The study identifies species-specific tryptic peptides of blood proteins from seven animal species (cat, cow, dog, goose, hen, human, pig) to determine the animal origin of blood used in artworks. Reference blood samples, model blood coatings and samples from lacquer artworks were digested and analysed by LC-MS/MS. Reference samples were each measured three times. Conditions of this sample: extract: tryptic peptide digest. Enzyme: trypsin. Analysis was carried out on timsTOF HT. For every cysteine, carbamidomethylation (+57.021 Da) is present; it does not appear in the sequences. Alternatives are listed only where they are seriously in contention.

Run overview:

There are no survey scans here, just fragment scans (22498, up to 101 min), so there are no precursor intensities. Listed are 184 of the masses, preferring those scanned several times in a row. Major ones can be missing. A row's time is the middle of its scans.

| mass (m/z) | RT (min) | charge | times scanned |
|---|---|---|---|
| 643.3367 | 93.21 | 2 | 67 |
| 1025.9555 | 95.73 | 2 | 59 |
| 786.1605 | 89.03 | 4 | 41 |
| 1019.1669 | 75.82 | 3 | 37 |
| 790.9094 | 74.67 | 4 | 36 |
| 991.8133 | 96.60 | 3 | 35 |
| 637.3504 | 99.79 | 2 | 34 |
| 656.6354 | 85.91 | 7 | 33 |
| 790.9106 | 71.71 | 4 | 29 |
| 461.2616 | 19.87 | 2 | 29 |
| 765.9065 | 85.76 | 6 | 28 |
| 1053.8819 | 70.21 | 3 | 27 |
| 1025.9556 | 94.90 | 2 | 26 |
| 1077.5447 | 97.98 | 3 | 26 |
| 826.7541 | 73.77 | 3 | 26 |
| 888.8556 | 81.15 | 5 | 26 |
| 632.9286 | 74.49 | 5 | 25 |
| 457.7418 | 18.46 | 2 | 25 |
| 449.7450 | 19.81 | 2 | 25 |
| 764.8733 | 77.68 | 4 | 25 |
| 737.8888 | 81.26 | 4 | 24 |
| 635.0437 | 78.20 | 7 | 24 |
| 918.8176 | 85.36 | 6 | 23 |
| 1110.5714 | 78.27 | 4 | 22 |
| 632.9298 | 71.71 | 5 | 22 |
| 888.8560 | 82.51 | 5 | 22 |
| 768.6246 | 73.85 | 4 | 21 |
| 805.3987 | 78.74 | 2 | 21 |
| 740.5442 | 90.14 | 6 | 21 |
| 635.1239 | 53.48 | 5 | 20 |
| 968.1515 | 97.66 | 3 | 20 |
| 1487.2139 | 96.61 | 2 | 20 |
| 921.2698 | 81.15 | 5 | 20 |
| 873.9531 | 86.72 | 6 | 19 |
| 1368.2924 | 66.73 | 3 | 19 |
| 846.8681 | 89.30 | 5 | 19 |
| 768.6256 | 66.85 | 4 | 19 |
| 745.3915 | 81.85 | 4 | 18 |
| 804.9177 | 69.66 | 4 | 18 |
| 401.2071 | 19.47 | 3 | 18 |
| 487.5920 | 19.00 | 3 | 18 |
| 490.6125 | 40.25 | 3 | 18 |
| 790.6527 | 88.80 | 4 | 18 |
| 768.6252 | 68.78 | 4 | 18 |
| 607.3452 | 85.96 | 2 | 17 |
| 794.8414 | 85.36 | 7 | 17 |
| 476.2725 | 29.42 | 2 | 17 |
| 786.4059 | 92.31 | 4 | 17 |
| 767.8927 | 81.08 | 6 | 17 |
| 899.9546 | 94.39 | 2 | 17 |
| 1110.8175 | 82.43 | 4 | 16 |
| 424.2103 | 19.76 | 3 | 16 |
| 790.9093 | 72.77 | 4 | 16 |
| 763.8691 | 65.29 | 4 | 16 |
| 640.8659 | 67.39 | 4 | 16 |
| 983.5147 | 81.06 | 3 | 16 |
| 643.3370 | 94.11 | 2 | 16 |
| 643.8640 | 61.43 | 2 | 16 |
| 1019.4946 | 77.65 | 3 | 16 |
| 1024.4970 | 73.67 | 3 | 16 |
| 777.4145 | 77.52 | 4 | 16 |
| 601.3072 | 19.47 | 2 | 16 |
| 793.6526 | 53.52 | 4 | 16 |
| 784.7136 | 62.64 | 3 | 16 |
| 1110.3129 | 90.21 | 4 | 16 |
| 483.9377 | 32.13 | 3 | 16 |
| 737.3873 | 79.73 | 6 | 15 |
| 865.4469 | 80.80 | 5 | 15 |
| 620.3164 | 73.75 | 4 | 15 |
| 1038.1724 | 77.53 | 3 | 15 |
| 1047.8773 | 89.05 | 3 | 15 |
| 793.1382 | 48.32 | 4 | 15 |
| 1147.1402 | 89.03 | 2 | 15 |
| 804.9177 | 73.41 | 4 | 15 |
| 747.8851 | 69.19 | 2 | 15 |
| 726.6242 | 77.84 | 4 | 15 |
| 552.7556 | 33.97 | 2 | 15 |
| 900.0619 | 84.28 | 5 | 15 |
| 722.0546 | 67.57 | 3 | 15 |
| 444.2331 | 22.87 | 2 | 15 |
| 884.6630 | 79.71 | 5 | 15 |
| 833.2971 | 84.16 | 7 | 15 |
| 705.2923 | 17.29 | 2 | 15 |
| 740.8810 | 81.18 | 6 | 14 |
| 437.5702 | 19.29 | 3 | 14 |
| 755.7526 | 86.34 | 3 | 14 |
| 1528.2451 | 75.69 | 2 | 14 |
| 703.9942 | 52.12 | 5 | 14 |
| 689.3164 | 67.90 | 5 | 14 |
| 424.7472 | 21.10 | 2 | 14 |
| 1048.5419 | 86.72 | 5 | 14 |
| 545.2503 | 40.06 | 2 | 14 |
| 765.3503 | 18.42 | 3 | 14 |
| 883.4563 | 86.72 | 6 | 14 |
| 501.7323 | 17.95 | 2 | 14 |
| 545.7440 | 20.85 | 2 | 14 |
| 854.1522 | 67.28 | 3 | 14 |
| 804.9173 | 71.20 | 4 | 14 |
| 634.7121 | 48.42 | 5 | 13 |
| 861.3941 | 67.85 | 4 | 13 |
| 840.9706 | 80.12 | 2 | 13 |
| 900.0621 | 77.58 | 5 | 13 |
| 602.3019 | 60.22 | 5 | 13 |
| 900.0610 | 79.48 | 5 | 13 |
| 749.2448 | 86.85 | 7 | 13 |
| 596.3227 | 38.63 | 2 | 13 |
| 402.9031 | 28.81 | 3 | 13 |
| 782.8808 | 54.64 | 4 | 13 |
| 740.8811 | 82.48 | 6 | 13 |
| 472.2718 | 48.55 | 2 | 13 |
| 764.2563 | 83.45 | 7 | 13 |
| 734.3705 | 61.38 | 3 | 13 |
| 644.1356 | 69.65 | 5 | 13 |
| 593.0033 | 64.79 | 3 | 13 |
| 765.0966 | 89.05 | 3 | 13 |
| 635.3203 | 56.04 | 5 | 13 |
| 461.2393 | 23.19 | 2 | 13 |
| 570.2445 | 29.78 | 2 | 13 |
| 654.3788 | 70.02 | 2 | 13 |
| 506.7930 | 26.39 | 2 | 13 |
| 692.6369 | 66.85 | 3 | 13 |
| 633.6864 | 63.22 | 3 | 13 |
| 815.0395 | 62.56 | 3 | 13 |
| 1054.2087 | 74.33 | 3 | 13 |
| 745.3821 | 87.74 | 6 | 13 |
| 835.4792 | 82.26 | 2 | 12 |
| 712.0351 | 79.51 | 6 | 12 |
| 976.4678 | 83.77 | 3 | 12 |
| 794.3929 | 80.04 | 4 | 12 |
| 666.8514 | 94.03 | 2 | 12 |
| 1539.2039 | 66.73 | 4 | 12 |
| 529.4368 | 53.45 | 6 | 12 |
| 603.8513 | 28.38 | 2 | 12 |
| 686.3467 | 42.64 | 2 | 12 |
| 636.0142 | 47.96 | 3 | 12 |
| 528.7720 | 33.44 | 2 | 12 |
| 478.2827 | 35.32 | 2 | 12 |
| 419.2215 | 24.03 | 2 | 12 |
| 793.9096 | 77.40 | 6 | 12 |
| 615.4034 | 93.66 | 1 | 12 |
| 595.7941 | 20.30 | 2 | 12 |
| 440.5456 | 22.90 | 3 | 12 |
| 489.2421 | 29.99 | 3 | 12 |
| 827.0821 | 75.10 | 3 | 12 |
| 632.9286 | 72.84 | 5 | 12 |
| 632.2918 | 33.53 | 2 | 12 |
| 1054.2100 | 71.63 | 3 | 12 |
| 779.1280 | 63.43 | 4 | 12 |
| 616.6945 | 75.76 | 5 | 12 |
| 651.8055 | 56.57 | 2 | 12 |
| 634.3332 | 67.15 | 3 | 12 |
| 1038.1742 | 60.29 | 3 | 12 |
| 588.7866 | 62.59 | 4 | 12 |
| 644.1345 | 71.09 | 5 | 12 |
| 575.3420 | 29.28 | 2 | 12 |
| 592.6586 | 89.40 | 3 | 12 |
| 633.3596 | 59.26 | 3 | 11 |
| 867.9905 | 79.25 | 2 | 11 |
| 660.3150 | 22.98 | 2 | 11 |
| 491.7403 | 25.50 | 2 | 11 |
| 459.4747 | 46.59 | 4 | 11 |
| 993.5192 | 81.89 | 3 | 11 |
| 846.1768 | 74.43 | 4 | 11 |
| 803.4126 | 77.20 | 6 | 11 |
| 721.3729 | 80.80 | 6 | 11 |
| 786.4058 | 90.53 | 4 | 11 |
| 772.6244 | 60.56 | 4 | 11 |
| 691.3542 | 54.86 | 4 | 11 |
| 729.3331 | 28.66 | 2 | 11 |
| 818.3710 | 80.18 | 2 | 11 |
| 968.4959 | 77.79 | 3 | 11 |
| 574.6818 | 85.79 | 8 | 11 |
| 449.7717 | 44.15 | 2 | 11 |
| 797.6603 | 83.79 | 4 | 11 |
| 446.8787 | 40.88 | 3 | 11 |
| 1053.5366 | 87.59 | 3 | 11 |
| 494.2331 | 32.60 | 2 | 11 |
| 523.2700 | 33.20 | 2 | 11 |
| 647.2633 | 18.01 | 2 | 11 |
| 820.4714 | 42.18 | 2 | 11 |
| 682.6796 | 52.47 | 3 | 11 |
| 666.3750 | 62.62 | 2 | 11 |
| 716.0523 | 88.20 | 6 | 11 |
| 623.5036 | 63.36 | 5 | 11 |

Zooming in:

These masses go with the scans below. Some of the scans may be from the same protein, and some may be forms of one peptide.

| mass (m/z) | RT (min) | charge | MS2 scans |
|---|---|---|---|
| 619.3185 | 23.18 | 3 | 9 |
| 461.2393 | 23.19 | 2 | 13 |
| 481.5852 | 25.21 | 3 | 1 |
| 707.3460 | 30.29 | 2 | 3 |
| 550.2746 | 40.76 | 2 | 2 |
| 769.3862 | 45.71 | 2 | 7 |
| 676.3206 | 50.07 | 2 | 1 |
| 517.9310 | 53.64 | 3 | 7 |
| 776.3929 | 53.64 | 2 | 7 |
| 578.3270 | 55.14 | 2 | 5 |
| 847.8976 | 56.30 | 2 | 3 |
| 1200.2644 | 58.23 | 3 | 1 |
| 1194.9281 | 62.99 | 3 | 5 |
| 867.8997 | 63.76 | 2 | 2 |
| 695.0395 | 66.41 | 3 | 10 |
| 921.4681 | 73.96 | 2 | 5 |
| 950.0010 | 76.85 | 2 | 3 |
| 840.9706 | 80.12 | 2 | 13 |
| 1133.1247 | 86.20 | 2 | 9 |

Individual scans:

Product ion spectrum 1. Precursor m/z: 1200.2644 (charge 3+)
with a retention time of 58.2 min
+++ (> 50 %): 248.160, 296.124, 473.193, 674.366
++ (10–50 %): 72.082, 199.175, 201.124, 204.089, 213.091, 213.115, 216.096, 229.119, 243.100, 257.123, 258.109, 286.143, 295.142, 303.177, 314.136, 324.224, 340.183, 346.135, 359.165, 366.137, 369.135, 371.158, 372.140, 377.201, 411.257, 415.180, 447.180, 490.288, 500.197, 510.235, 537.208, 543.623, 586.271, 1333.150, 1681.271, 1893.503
Peak annotations: Imm-V (72.082), a2 (201.124), b2 (229.119), y2 (248.160), int PSE-18 (296.124), int PSE (314.136), int EPL (340.183), int SSGN (346.135), y3 (377.201), int PLLS (411.257), int EDLG (415.180), b4 (473.193), y4 (490.288), b5 (586.271), y6 (674.366)
Suggested sequence: DLEDLGGM(ox)KPTVVTSSGNPSEPLLSQQQPSLETK - 60%
Source protein: Anion exchange protein (SLC4A1, A0ABI7ZBZ1), if the peptide is right

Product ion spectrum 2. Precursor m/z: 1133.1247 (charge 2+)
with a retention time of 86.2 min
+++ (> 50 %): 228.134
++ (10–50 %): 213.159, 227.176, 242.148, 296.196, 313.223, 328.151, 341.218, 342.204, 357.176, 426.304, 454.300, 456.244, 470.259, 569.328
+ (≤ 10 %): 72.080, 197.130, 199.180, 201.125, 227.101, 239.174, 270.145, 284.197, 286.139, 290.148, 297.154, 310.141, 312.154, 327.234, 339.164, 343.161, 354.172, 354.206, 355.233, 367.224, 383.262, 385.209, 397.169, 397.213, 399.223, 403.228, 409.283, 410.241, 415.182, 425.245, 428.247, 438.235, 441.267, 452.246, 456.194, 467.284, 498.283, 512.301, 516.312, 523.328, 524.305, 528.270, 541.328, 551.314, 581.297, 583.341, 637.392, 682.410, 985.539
Peak annotations: Imm-V (72.080), b3 (228.134), int LAG (242.148), int AVL (284.197), y2 (290.148), int PET-18 (310.141), a4 (313.223), int PET (328.151), b4 (341.218), int LLD (342.204), int QLL (355.233), y3 (403.228), int PETS (415.182), a5 (426.304), int VLLD (441.267), b5 (454.300), int QLLD (470.259), y4 (516.312), b6-18 (551.314), b6 (569.328), b7 (682.410), y9 (985.539)
Suggested sequence: GAVLLDLPETSLAGVANQLLDR - 90%
Source protein: Anion exchange protein (SLC4A1, A0ABI7ZBZ1)

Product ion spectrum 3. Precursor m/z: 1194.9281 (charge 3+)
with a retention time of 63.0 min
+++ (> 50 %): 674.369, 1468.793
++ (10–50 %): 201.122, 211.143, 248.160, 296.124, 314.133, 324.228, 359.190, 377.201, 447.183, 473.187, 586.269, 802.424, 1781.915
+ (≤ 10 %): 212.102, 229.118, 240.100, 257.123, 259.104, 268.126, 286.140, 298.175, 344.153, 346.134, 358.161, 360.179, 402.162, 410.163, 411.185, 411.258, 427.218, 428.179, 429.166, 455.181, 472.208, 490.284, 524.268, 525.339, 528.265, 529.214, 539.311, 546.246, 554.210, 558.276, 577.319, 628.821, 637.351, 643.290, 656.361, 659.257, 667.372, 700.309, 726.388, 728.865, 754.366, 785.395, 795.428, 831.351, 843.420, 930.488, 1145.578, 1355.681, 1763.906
Peak annotations: a2 (201.122), int PL (211.143), int NP (212.102), b2 (229.118), y2 (248.160), int QQ (257.123), int SGN (259.104), int DLG (286.140), int PSE-18 (296.124), int PTV (298.175), int PSE (314.133), int PLL (324.228), int SQQ (344.153), int SSGN (346.134), b3 (358.161), y3-18 (359.190), y3-17 (360.179), y3 (377.201), int PSEP (411.185), int PLLS (411.258), int SEPL (427.218), int NPSE (428.179), b4-18 (455.181), b4 (473.187), y4 (490.284), int PSEPL (524.268), int PSLET (528.265), a5 (558.276), y5 (577.319), b5 (586.269), int PSEPLL (637.351), b6 (643.290), y6-18 (656.361), int PLLSQQ (667.372), y6 (674.369), b7 (700.309), y13-17^2+ (726.388), b14^2+ (728.865), y7-17 (785.395), y7 (802.424), b8 (831.351), y8 (930.488), y10 (1145.578), b13 (1355.681), y13 (1468.793), y16-18 (1763.906), y16 (1781.915)
Suggested sequence: DLEDLGGMKPTVVTSSGNPSEPLLSQQQPSLETK - 99%
Source protein: Anion exchange protein (SLC4A1, A0ABI7ZBZ1)

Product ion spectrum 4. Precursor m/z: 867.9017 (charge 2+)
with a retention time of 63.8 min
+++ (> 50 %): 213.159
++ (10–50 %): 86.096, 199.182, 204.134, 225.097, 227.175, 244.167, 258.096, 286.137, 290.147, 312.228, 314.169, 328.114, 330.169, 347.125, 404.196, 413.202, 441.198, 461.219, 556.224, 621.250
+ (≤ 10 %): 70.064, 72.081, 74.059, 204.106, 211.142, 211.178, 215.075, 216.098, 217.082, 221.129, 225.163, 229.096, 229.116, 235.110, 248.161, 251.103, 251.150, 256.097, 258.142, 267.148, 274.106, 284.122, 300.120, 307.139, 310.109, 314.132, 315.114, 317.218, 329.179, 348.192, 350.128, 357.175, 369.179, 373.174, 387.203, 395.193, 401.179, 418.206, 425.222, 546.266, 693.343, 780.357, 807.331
Peak annotations: Imm-T (74.059), Imm-L/I (86.096), y2 (290.147), a3 (300.120), b3-18 (310.109), b3 (328.114), y3-17 (401.179), a4 (413.202), y3 (418.206), b4 (441.198), y4 (546.266), b5 (556.224), y5 (693.343), y6 (780.357)
Suggested sequence: (pyro)-QDTLDASLQSFQQDR - 99%
Source protein: Spectrin alpha, erythrocytic 1 (SPTA1, A0ABI7X200)

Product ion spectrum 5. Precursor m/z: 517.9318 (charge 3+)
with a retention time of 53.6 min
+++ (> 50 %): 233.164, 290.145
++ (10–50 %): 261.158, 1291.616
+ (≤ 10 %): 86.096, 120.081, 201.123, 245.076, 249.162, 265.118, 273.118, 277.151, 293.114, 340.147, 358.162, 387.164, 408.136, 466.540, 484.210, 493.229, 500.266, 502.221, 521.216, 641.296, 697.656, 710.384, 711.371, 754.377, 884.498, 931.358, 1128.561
Peak annotations: Imm-L/I (86.096), Imm-F (120.081), a2 (233.164), int ED (245.076), b2 (261.158), int YE-28 (265.118), y2-17 (273.118), y2 (290.145), int YE (293.114), int EDL-18 (340.147), int EDL (358.162), y3-18 (387.164), int YED (408.136), y4-18 (484.210), y8^2+ (500.266), y4 (502.221), y5-17 (641.296), y6-17 (754.377), y7 (884.498), y9 (1128.561), y10 (1291.616)
Suggested sequence: FIYEDLIRPDDR - 99%
Source protein: Anion exchange protein (SLC4A1, A0ABI7ZBZ1)

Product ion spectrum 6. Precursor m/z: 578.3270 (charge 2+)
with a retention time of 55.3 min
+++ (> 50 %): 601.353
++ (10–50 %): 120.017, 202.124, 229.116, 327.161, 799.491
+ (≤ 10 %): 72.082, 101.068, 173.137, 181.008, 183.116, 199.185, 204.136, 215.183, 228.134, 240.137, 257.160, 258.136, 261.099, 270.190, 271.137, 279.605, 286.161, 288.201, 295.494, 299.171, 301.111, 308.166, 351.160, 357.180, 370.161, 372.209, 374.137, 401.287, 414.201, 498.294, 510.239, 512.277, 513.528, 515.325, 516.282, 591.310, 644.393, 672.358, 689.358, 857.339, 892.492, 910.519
Peak annotations: Imm-V (72.082), b2 (229.116), y2-18 (270.190), y2 (288.201), int LQG (299.171), b3 (357.180), y3 (401.287), b4 (414.201), y4-17 (498.294), y4 (515.325), y7 (799.491), y8-17 (910.519)
Suggested sequence: DLQGVQNLLR - 99%
Source protein: Spectrin alpha, erythrocytic 1 (SPTA1, A0ABI7X200)

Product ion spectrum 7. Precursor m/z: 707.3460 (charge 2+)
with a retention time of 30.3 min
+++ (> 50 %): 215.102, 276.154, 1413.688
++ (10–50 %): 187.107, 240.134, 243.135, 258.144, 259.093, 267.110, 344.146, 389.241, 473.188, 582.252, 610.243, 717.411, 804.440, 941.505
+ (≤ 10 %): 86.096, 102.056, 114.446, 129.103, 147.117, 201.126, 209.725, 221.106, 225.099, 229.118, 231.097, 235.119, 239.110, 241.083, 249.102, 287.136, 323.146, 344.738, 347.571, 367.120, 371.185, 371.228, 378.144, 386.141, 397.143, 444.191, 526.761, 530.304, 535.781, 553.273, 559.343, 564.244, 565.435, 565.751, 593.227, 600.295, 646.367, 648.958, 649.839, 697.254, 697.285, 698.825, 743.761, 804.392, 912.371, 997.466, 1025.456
Peak annotations: Imm-L/I (86.096), Imm-E (102.056), y1-18 (129.103), a2 (187.107), int VE-28 (201.126), b2 (215.102), int HS (225.099), int VE (229.118), int EE-28 (231.097), int EE-18 (241.083), int LE (243.135), y2-18 (258.144), int EE (259.093), int EH (267.110), y2 (276.154), b3 (344.146), y3-18 (371.228), y3 (389.241), b4 (473.188), y10^2+ (535.781), y5 (559.343), a5 (582.252), y11^2+ (600.295), b5 (610.243), y6 (646.367), y12^2+ (649.839), b6 (697.285), parent-17^2+ (698.825), y7 (717.411), y8 (804.440), b9 (912.371), y9 (941.505), b10 (1025.456), parent (1413.688)
Suggested sequence: DVEEHSASGILEK - 99%
Source protein: Anion exchange protein (SLC4A1, A0ABI7ZBZ1)

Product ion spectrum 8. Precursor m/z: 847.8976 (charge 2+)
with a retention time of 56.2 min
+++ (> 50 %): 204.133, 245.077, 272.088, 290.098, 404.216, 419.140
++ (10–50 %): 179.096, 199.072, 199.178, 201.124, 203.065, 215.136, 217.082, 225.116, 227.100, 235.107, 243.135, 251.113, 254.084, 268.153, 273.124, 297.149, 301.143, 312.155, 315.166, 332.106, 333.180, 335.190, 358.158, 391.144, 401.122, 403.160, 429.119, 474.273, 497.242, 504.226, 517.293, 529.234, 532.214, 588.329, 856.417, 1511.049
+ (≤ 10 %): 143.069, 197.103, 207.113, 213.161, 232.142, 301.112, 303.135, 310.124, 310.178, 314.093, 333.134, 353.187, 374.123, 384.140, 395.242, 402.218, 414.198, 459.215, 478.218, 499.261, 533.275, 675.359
Peak annotations: y2 (204.133), b3-18 (272.088), b3 (290.098), int ENG (301.112), y3-18 (315.166), int SDE (332.106), y3 (333.180), int DEI (358.158), a4 (391.144), y4 (404.216), int IENG (414.198), b4 (419.140), y5 (517.293), y6 (588.329)
Suggested sequence: SSDEIENGFQALAEGK - 90%
Source protein: Spectrin alpha, erythrocytic 1 (SPTA1, A0ABI7X200)

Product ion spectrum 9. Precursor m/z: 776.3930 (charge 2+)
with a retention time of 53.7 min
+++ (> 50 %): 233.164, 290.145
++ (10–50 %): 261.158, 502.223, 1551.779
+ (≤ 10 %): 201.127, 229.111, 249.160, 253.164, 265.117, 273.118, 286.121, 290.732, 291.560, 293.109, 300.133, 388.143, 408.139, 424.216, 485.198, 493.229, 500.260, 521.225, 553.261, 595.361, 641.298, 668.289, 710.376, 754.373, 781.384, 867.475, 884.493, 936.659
Same neutral mass as scan 5, at another charge and at about the same time. The peaks in common include scan 5's b2, y2, y4, y7 and y8^2+.
Peak annotations: a2 (233.164), b2 (261.158), y2-17 (273.118), y2 (290.145), y3-17 (388.143), int YED (408.139), b3 (424.216), y4-17 (485.198), y8^2+ (500.260), y4 (502.223), int IYED (521.225), b4 (553.261), y5-17 (641.298), b5 (668.289), y6-17 (754.373), b6 (781.384), y7-17 (867.475), y7 (884.493), parent (1551.779)
Suggested sequence: FIYEDLIRPDDR - 99%
Source protein: Anion exchange protein (SLC4A1, A0ABI7ZBZ1)

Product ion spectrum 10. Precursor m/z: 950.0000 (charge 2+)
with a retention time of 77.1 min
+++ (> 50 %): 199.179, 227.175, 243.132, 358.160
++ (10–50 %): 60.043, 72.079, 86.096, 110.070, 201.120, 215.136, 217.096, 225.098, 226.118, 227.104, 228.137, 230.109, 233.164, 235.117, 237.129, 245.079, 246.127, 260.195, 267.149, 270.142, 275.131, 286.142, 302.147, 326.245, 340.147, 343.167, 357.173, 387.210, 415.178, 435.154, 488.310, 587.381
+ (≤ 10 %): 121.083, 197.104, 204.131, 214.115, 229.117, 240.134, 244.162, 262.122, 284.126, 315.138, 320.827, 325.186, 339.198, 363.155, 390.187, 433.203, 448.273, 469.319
Peak annotations: Imm-V (72.079), Imm-L/I (86.096), a2 (215.136), b2 (243.132), y2 (260.195), int DLG (286.142), int LVL (326.245), b3-18 (340.147), int NLE (357.173), b3 (358.160), y4 (488.310), y5 (587.381)
Suggested sequence: IEDLGDNLEEALVLDIK - 60%
Source protein: Spectrin alpha, erythrocytic 1 (SPTA1, A0ABI7X200), if the peptide is right

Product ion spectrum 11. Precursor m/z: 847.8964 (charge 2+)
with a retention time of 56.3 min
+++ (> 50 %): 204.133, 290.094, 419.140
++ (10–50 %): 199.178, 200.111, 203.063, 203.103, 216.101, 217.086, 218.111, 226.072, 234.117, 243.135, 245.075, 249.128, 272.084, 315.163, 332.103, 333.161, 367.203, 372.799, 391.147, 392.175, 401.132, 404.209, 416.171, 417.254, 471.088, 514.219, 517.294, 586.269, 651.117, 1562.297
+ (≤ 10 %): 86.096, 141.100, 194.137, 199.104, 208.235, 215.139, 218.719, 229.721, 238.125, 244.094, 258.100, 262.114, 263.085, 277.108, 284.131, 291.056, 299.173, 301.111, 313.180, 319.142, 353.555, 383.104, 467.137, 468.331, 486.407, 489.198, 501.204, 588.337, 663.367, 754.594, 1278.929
Same precursor as scan 8 and at about the same time. The peaks in common include scan 8's b3, b4, y2, y4, y5 and y6.
Peak annotations: Imm-L/I (86.096), y2 (204.133), b3-18 (272.084), b3 (290.094), int ENG (301.111), y3-18 (315.163), b4-18 (401.132), y4 (404.209), b4 (419.140), b5-18 (514.219), y5 (517.294), y6 (588.337)
Suggested sequence: SSDEIENGFQALAEGK - 90%
Source protein: Spectrin alpha, erythrocytic 1 (SPTA1, A0ABI7X200)

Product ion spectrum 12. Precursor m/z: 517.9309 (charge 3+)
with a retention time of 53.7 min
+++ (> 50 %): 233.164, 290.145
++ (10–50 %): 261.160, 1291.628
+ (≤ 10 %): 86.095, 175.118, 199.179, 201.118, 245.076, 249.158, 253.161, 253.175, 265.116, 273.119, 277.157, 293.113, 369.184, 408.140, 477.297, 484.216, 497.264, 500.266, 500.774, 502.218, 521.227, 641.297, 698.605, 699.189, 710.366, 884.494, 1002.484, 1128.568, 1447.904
The same neutral mass as scan 9, in a different charge state and at about the same time. Shared peaks include that scan's b2, y2, y4, y7 and y8^2+.
Peak annotations: Imm-L/I (86.095), y1 (175.118), a2 (233.164), int ED (245.076), int IY-28 (249.158), b2 (261.160), int YE-28 (265.116), y2-17 (273.119), int IY (277.157), y2 (290.145), int YE (293.113), int YED (408.140), y4-18 (484.216), y8^2+ (500.266), y4 (502.218), int IYED (521.227), y5-17 (641.297), y7 (884.494), y9 (1128.568), y10 (1291.628)
Suggested sequence: FIYEDLIRPDDR - 99%
Source protein: Anion exchange protein (SLC4A1, A0ABI7ZBZ1)

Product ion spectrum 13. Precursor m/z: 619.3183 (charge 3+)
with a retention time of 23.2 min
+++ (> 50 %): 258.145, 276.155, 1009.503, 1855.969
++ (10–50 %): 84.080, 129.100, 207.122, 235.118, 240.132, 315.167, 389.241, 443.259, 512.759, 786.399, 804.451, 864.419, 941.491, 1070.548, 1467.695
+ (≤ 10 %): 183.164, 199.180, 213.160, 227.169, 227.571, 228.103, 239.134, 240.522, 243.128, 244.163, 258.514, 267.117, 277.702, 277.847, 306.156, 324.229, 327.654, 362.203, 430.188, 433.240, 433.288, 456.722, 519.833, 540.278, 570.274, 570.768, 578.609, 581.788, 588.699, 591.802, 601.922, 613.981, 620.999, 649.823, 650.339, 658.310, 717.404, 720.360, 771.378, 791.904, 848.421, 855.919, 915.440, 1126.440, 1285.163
Compared with scan 7, the neutral mass is about 442.26 Da heavier. Recurring here: scan 7's y2, y3, y7, y8, y9 and y12^2+. Moved by the same mass: scan 7's b3 to 786.399 (b7 here), b4 to 915.440 (b8 here), b10 to 1467.695 (b14 here).
Peak annotations: Imm-K-17 (84.080), y2-18 (258.145), y2 (276.155), b3 (315.167), y3 (389.241), b4 (443.259), b5-18 (540.278), b10^2+ (570.274), y12^2+ (649.823), y7 (717.404), b7 (786.399), y8 (804.451), y16-17^2+ (855.919), y16^2+ (864.419), b8 (915.440), y9 (941.491), y10 (1070.548), b14 (1467.695)
Suggested sequence: KGEKDVEEHSASGILEK - 99%
Source protein: Anion exchange protein (SLC4A1, A0ABI7ZBZ1)

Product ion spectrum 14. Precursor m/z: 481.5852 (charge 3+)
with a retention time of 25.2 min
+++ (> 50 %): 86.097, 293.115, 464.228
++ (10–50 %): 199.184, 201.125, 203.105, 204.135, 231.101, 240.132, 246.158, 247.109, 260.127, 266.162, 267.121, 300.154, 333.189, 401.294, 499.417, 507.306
Peak annotations: Imm-L/I (86.097), int ET-28 (203.105), int ET (231.101), y2 (246.158), b2 (266.162), y3 (333.189), y4 (464.228), b4 (507.306)
Suggested sequence: KHQLLETEMSAR - 85%
Source protein: Spectrin alpha, erythrocytic 1 (SPTA1, A0ABI7X200)

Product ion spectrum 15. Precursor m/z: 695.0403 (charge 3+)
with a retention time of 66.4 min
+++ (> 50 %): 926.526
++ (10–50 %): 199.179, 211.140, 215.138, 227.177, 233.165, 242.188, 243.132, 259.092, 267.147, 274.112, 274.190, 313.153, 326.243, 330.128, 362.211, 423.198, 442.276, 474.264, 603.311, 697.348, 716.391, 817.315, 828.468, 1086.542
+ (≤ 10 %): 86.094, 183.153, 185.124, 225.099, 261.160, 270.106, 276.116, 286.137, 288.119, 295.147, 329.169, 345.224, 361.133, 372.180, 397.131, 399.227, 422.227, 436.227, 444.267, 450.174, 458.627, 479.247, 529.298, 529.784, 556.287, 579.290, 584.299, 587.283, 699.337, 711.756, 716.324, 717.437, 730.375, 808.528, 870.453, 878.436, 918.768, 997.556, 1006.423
Peak annotations: Imm-L/I (86.094), b2 (242.188), int EAS-18 (270.106), y2 (274.190), int EAS (288.119), int EEA (330.128), y3 (345.224), y4 (474.264), b8^2+ (479.247), b5 (529.298), b10^2+ (579.290), y5 (603.311), y6 (716.391), b7 (828.468), y8 (926.526), y9 (997.556), b9 (1086.542)
Suggested sequence: LKEASWLEEAPLLEEAVR - 99%
Source protein: Anion exchange protein (SLC4A1, A0ABI7ZBZ1)

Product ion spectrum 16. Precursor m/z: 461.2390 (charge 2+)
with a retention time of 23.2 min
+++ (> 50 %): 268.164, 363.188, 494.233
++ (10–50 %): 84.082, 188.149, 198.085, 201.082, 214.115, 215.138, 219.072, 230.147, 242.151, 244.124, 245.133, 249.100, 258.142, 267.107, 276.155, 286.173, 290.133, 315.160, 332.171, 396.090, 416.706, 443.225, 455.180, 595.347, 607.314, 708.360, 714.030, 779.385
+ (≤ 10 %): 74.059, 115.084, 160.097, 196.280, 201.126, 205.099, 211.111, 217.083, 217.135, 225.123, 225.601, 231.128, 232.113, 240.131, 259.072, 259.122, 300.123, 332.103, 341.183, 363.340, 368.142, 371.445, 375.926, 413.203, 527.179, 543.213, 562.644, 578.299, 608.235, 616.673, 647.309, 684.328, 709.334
Peak annotations: Imm-T (74.059), Imm-K-17 (84.082), b3 (214.115), y2-18 (258.142), int ATL-18 (268.164), y2 (276.155), int ATL (286.173), b4 (315.160), y3 (363.188), y4 (494.233), y5 (607.314), y6 (708.360), y7 (779.385)
Suggested sequence: AAATLMSEK - 99%
Source protein: Anion exchange protein (SLC4A1, A0ABI7ZBZ1)

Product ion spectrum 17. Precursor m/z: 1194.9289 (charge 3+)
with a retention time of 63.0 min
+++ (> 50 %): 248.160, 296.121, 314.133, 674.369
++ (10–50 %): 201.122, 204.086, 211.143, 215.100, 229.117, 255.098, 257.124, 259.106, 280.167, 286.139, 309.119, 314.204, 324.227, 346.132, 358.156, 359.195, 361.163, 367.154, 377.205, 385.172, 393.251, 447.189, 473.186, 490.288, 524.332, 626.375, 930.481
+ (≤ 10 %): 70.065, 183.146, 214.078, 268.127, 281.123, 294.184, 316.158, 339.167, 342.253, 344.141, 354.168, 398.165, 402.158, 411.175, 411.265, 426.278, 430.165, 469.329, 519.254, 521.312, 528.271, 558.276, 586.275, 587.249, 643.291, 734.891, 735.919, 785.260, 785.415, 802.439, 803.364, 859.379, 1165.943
Same precursor as scan 3 and at about the same time. Shared peaks include scan 3's b5, b6, y2, y3, y4, y6, y7 and y8.
Peak annotations: Imm-P (70.065), a2 (201.122), b2 (229.117), y2 (248.160), int DLG (286.139), int PSE-18 (296.121), int PSE (314.133), int LLS (314.204), int PLL (324.227), int SSGN (346.132), b3 (358.156), y3-18 (359.195), y3 (377.205), b4 (473.186), y4 (490.288), a5 (558.276), b5 (586.275), b6 (643.291), y6 (674.369), y13^2+ (734.891), y7-17 (785.415), y7 (802.439), y8 (930.481)
Suggested sequence: DLEDLGGMKPTVVTSSGNPSEPLLSQQQPSLETK - 90%
Source protein: Anion exchange protein (SLC4A1, A0ABI7ZBZ1)

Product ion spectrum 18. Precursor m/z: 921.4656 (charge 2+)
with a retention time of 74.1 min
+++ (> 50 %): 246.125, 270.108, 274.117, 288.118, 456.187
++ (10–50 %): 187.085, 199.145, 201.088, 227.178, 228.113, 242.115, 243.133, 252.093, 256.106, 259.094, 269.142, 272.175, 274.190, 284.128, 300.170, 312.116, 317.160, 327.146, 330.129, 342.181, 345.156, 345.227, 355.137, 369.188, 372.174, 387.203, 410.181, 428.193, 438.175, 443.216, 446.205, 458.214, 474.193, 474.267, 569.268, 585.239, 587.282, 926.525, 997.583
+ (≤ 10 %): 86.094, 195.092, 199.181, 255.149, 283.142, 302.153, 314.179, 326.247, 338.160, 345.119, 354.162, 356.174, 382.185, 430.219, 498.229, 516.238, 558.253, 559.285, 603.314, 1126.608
Relative to scan 15, this peptide measures about 241.18 Da lighter. Recurring here: that scan's y2, y3, y4, y5 and y8. Shifted by that mass: that scan's b5 to 288.118 (b3 here), b7 to 587.282 (b5 here).
Peak annotations: Imm-L/I (86.094), b2 (201.088), b3-18 (270.108), y2 (274.190), b3 (288.118), int EEA-18 (312.116), int ASW-18 (327.146), int EEA (330.129), int ASW (345.156), y3 (345.227), int LEE (372.174), int SWL (387.203), int LEEA (443.216), a4 (446.205), b4-18 (456.187), b4 (474.193), y4 (474.267), int WLEE (558.253), a5 (559.285), b5-18 (569.268), b5 (587.282), y5 (603.314), y8 (926.525), y9 (997.583), y10 (1126.608)
Suggested sequence: EASWLEEAPLLEEAVR - 99%
Source protein: Anion exchange protein (SLC4A1, A0ABI7ZBZ1)

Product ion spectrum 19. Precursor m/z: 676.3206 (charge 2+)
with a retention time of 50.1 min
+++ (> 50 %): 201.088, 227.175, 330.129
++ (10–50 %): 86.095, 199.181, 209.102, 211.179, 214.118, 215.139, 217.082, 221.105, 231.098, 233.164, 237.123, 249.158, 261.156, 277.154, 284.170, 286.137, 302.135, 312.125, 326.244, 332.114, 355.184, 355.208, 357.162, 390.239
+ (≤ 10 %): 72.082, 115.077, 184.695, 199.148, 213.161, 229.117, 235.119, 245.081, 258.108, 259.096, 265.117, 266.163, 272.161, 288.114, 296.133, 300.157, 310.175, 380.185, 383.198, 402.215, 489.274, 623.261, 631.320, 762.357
Peak annotations: Imm-L/I (86.095), b2 (201.088), y2 (284.170), a3 (302.135), b3 (330.129), y3 (355.208), y5 (631.320), y6 (762.357)
Suggested sequence: AEELFMEFAHK - 99%
Source protein: Spectrin alpha, erythrocytic 1 (SPTA1, A0ABI7X200)

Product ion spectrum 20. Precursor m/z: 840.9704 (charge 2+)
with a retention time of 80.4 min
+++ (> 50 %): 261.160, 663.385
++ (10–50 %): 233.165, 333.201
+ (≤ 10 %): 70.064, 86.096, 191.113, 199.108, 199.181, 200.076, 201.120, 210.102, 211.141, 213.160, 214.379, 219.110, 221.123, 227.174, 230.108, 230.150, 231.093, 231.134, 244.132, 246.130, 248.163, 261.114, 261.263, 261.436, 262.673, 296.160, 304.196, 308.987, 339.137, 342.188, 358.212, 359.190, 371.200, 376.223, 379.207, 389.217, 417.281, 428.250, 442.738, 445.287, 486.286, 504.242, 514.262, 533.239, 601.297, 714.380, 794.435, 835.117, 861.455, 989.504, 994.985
Peak annotations: Imm-P (70.064), Imm-L/I (86.096), int PT (199.108), y2-18 (230.150), y2-17 (231.134), a2 (233.165), y2 (248.163), b2 (261.160), y3-18 (358.212), y3-17 (359.190), y3 (376.223), y7-17^2+ (389.217), b4 (445.287), y7 (794.435)
Suggested sequence: IFAIPPTFASIFQTK - 90%
Source protein: Ig-like domain-containing protein (A0ABI7Y275)

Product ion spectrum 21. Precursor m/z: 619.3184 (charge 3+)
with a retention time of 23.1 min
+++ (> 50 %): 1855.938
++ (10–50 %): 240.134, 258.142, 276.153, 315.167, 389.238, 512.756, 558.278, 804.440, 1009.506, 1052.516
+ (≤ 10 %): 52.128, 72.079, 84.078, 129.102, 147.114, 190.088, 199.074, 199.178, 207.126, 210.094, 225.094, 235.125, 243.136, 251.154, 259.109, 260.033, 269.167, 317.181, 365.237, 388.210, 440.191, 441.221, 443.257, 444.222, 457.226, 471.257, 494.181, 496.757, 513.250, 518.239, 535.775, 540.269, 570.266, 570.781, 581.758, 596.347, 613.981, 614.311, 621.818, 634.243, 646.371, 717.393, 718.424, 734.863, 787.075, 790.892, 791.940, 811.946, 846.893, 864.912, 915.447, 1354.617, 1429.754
Same precursor as scan 13 and at about the same time. Recurring here: that scan's b3, b4, b8, b10^2+, y2, y3 and y8.
Peak annotations: Imm-V (72.079), y1-18 (129.102), y1 (147.114), y2-18 (258.142), y2 (276.153), b3 (315.167), y3 (389.238), b4 (443.257), y9^2+ (471.257), b9-17^2+ (518.239), y10^2+ (535.775), b5-18 (540.269), b5 (558.278), b10^2+ (570.266), y6 (646.371), b15^2+ (790.892), y8 (804.440), b16-17^2+ (846.893), b8 (915.447), b9 (1052.516), b13 (1354.617), parent (1855.938)
Suggested sequence: KGEKDVEEHSASGILEK - 99%
Source protein: Anion exchange protein (SLC4A1, A0ABI7ZBZ1)

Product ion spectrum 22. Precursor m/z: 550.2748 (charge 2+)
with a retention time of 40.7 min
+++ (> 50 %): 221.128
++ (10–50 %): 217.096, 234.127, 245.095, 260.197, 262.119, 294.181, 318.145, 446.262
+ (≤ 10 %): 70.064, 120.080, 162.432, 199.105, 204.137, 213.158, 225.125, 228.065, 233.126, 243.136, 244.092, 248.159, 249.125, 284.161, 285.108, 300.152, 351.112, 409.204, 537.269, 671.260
Peak annotations: Imm-F (120.080), a2 (234.127), b2-17 (245.095), b2 (262.119), y2 (294.181), y3 (409.204), y4 (537.269)
Suggested sequence: FNTSIQDFK - 99%
Source protein: Spectrin alpha, erythrocytic 1 (SPTA1, A0ABI7X200)

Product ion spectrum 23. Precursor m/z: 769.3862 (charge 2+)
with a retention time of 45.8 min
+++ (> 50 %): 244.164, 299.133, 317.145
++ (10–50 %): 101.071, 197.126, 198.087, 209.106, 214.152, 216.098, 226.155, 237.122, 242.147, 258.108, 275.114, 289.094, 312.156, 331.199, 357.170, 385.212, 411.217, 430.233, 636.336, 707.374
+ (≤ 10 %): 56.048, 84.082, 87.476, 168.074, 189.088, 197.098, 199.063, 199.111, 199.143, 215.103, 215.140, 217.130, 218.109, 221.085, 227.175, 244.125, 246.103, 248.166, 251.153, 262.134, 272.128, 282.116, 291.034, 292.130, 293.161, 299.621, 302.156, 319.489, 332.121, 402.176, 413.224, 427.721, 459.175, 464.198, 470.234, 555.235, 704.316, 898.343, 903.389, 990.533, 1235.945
Peak annotations: Imm-K-17 (84.082), Imm-Q (101.071), b2 (189.088), y2-18 (226.155), y2 (244.164), int GFS (292.130), b3-18 (299.133), b3 (317.145), y3 (331.199), b4 (430.233), y6 (636.336), y7 (707.374)
Suggested sequence: TSQLLCQATGFSPK - 99%
Source protein: Ig-like domain-containing protein (A0ABI7Y275)

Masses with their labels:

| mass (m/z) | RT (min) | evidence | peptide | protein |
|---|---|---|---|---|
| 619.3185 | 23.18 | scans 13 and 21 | KGEKDVEEHSASGILEK | SLC4A1 |
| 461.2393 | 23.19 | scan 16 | AAATLMSEK | SLC4A1 |
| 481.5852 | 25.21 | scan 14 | KHQLLETEMSAR | SPTA1 |
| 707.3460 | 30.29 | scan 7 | DVEEHSASGILEK | SLC4A1 |
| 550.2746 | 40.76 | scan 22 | FNTSIQDFK | SPTA1 |
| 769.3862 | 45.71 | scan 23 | TSQLLCQATGFSPK | Ig-like domain-containing protein (A0ABI7Y275) |
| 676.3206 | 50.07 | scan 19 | AEELFMEFAHK | SPTA1 |
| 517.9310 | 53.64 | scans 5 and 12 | FIYEDLIRPDDR | SLC4A1 |
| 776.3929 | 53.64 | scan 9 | FIYEDLIRPDDR | SLC4A1 |
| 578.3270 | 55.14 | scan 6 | DLQGVQNLLR | SPTA1 |
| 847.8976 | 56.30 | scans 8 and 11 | SSDEIENGFQALAEGK | SPTA1 |
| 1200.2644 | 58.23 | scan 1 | DLEDLGGM(ox)KPTVVTSSGNPSEPLLSQQQPSLETK (uncertain) | SLC4A1, if the peptide is right |
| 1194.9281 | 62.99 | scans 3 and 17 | DLEDLGGMKPTVVTSSGNPSEPLLSQQQPSLETK | SLC4A1 |
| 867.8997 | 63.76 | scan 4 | (pyro)-QDTLDASLQSFQQDR | SPTA1 |
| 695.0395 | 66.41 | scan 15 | LKEASWLEEAPLLEEAVR | SLC4A1 |
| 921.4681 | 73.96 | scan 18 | EASWLEEAPLLEEAVR | SLC4A1 |
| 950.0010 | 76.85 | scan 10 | IEDLGDNLEEALVLDIK (uncertain) | SPTA1, if the peptide is right |
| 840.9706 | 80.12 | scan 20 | IFAIPPTFASIFQTK | Ig-like domain-containing protein (A0ABI7Y275) |
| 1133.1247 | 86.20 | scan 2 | GAVLLDLPETSLAGVANQLLDR | SLC4A1 |

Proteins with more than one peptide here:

- Scans 2, 3, 5, 7, 9, 12, 13, 15, 16, 17, 18 and 21: 8 peptides of Anion exchange protein (SLC4A1, A0ABI7ZBZ1). These scans cover residues 153-186, 202-235, 240-256, 284-301 and 328-336 of its 960 residues. Scan 1 may belong here too.
- Scans 4, 6, 8, 11, 14, 19 and 22: 6 peptides of Spectrin alpha, erythrocytic 1 (SPTA1, A0ABI7X200). These scans cover residues 1631-1639, 1667-1678, 1763-1772, 1987-2001, 2058-2068 and 2370-2385 of its 2436 residues. Scan 10 may belong here too.
- Scans 20 and 23: 2 peptides of Ig-like domain-containing protein (A0ABI7Y275). These scans cover residues 107-120 and 202-216 of its 256 residues.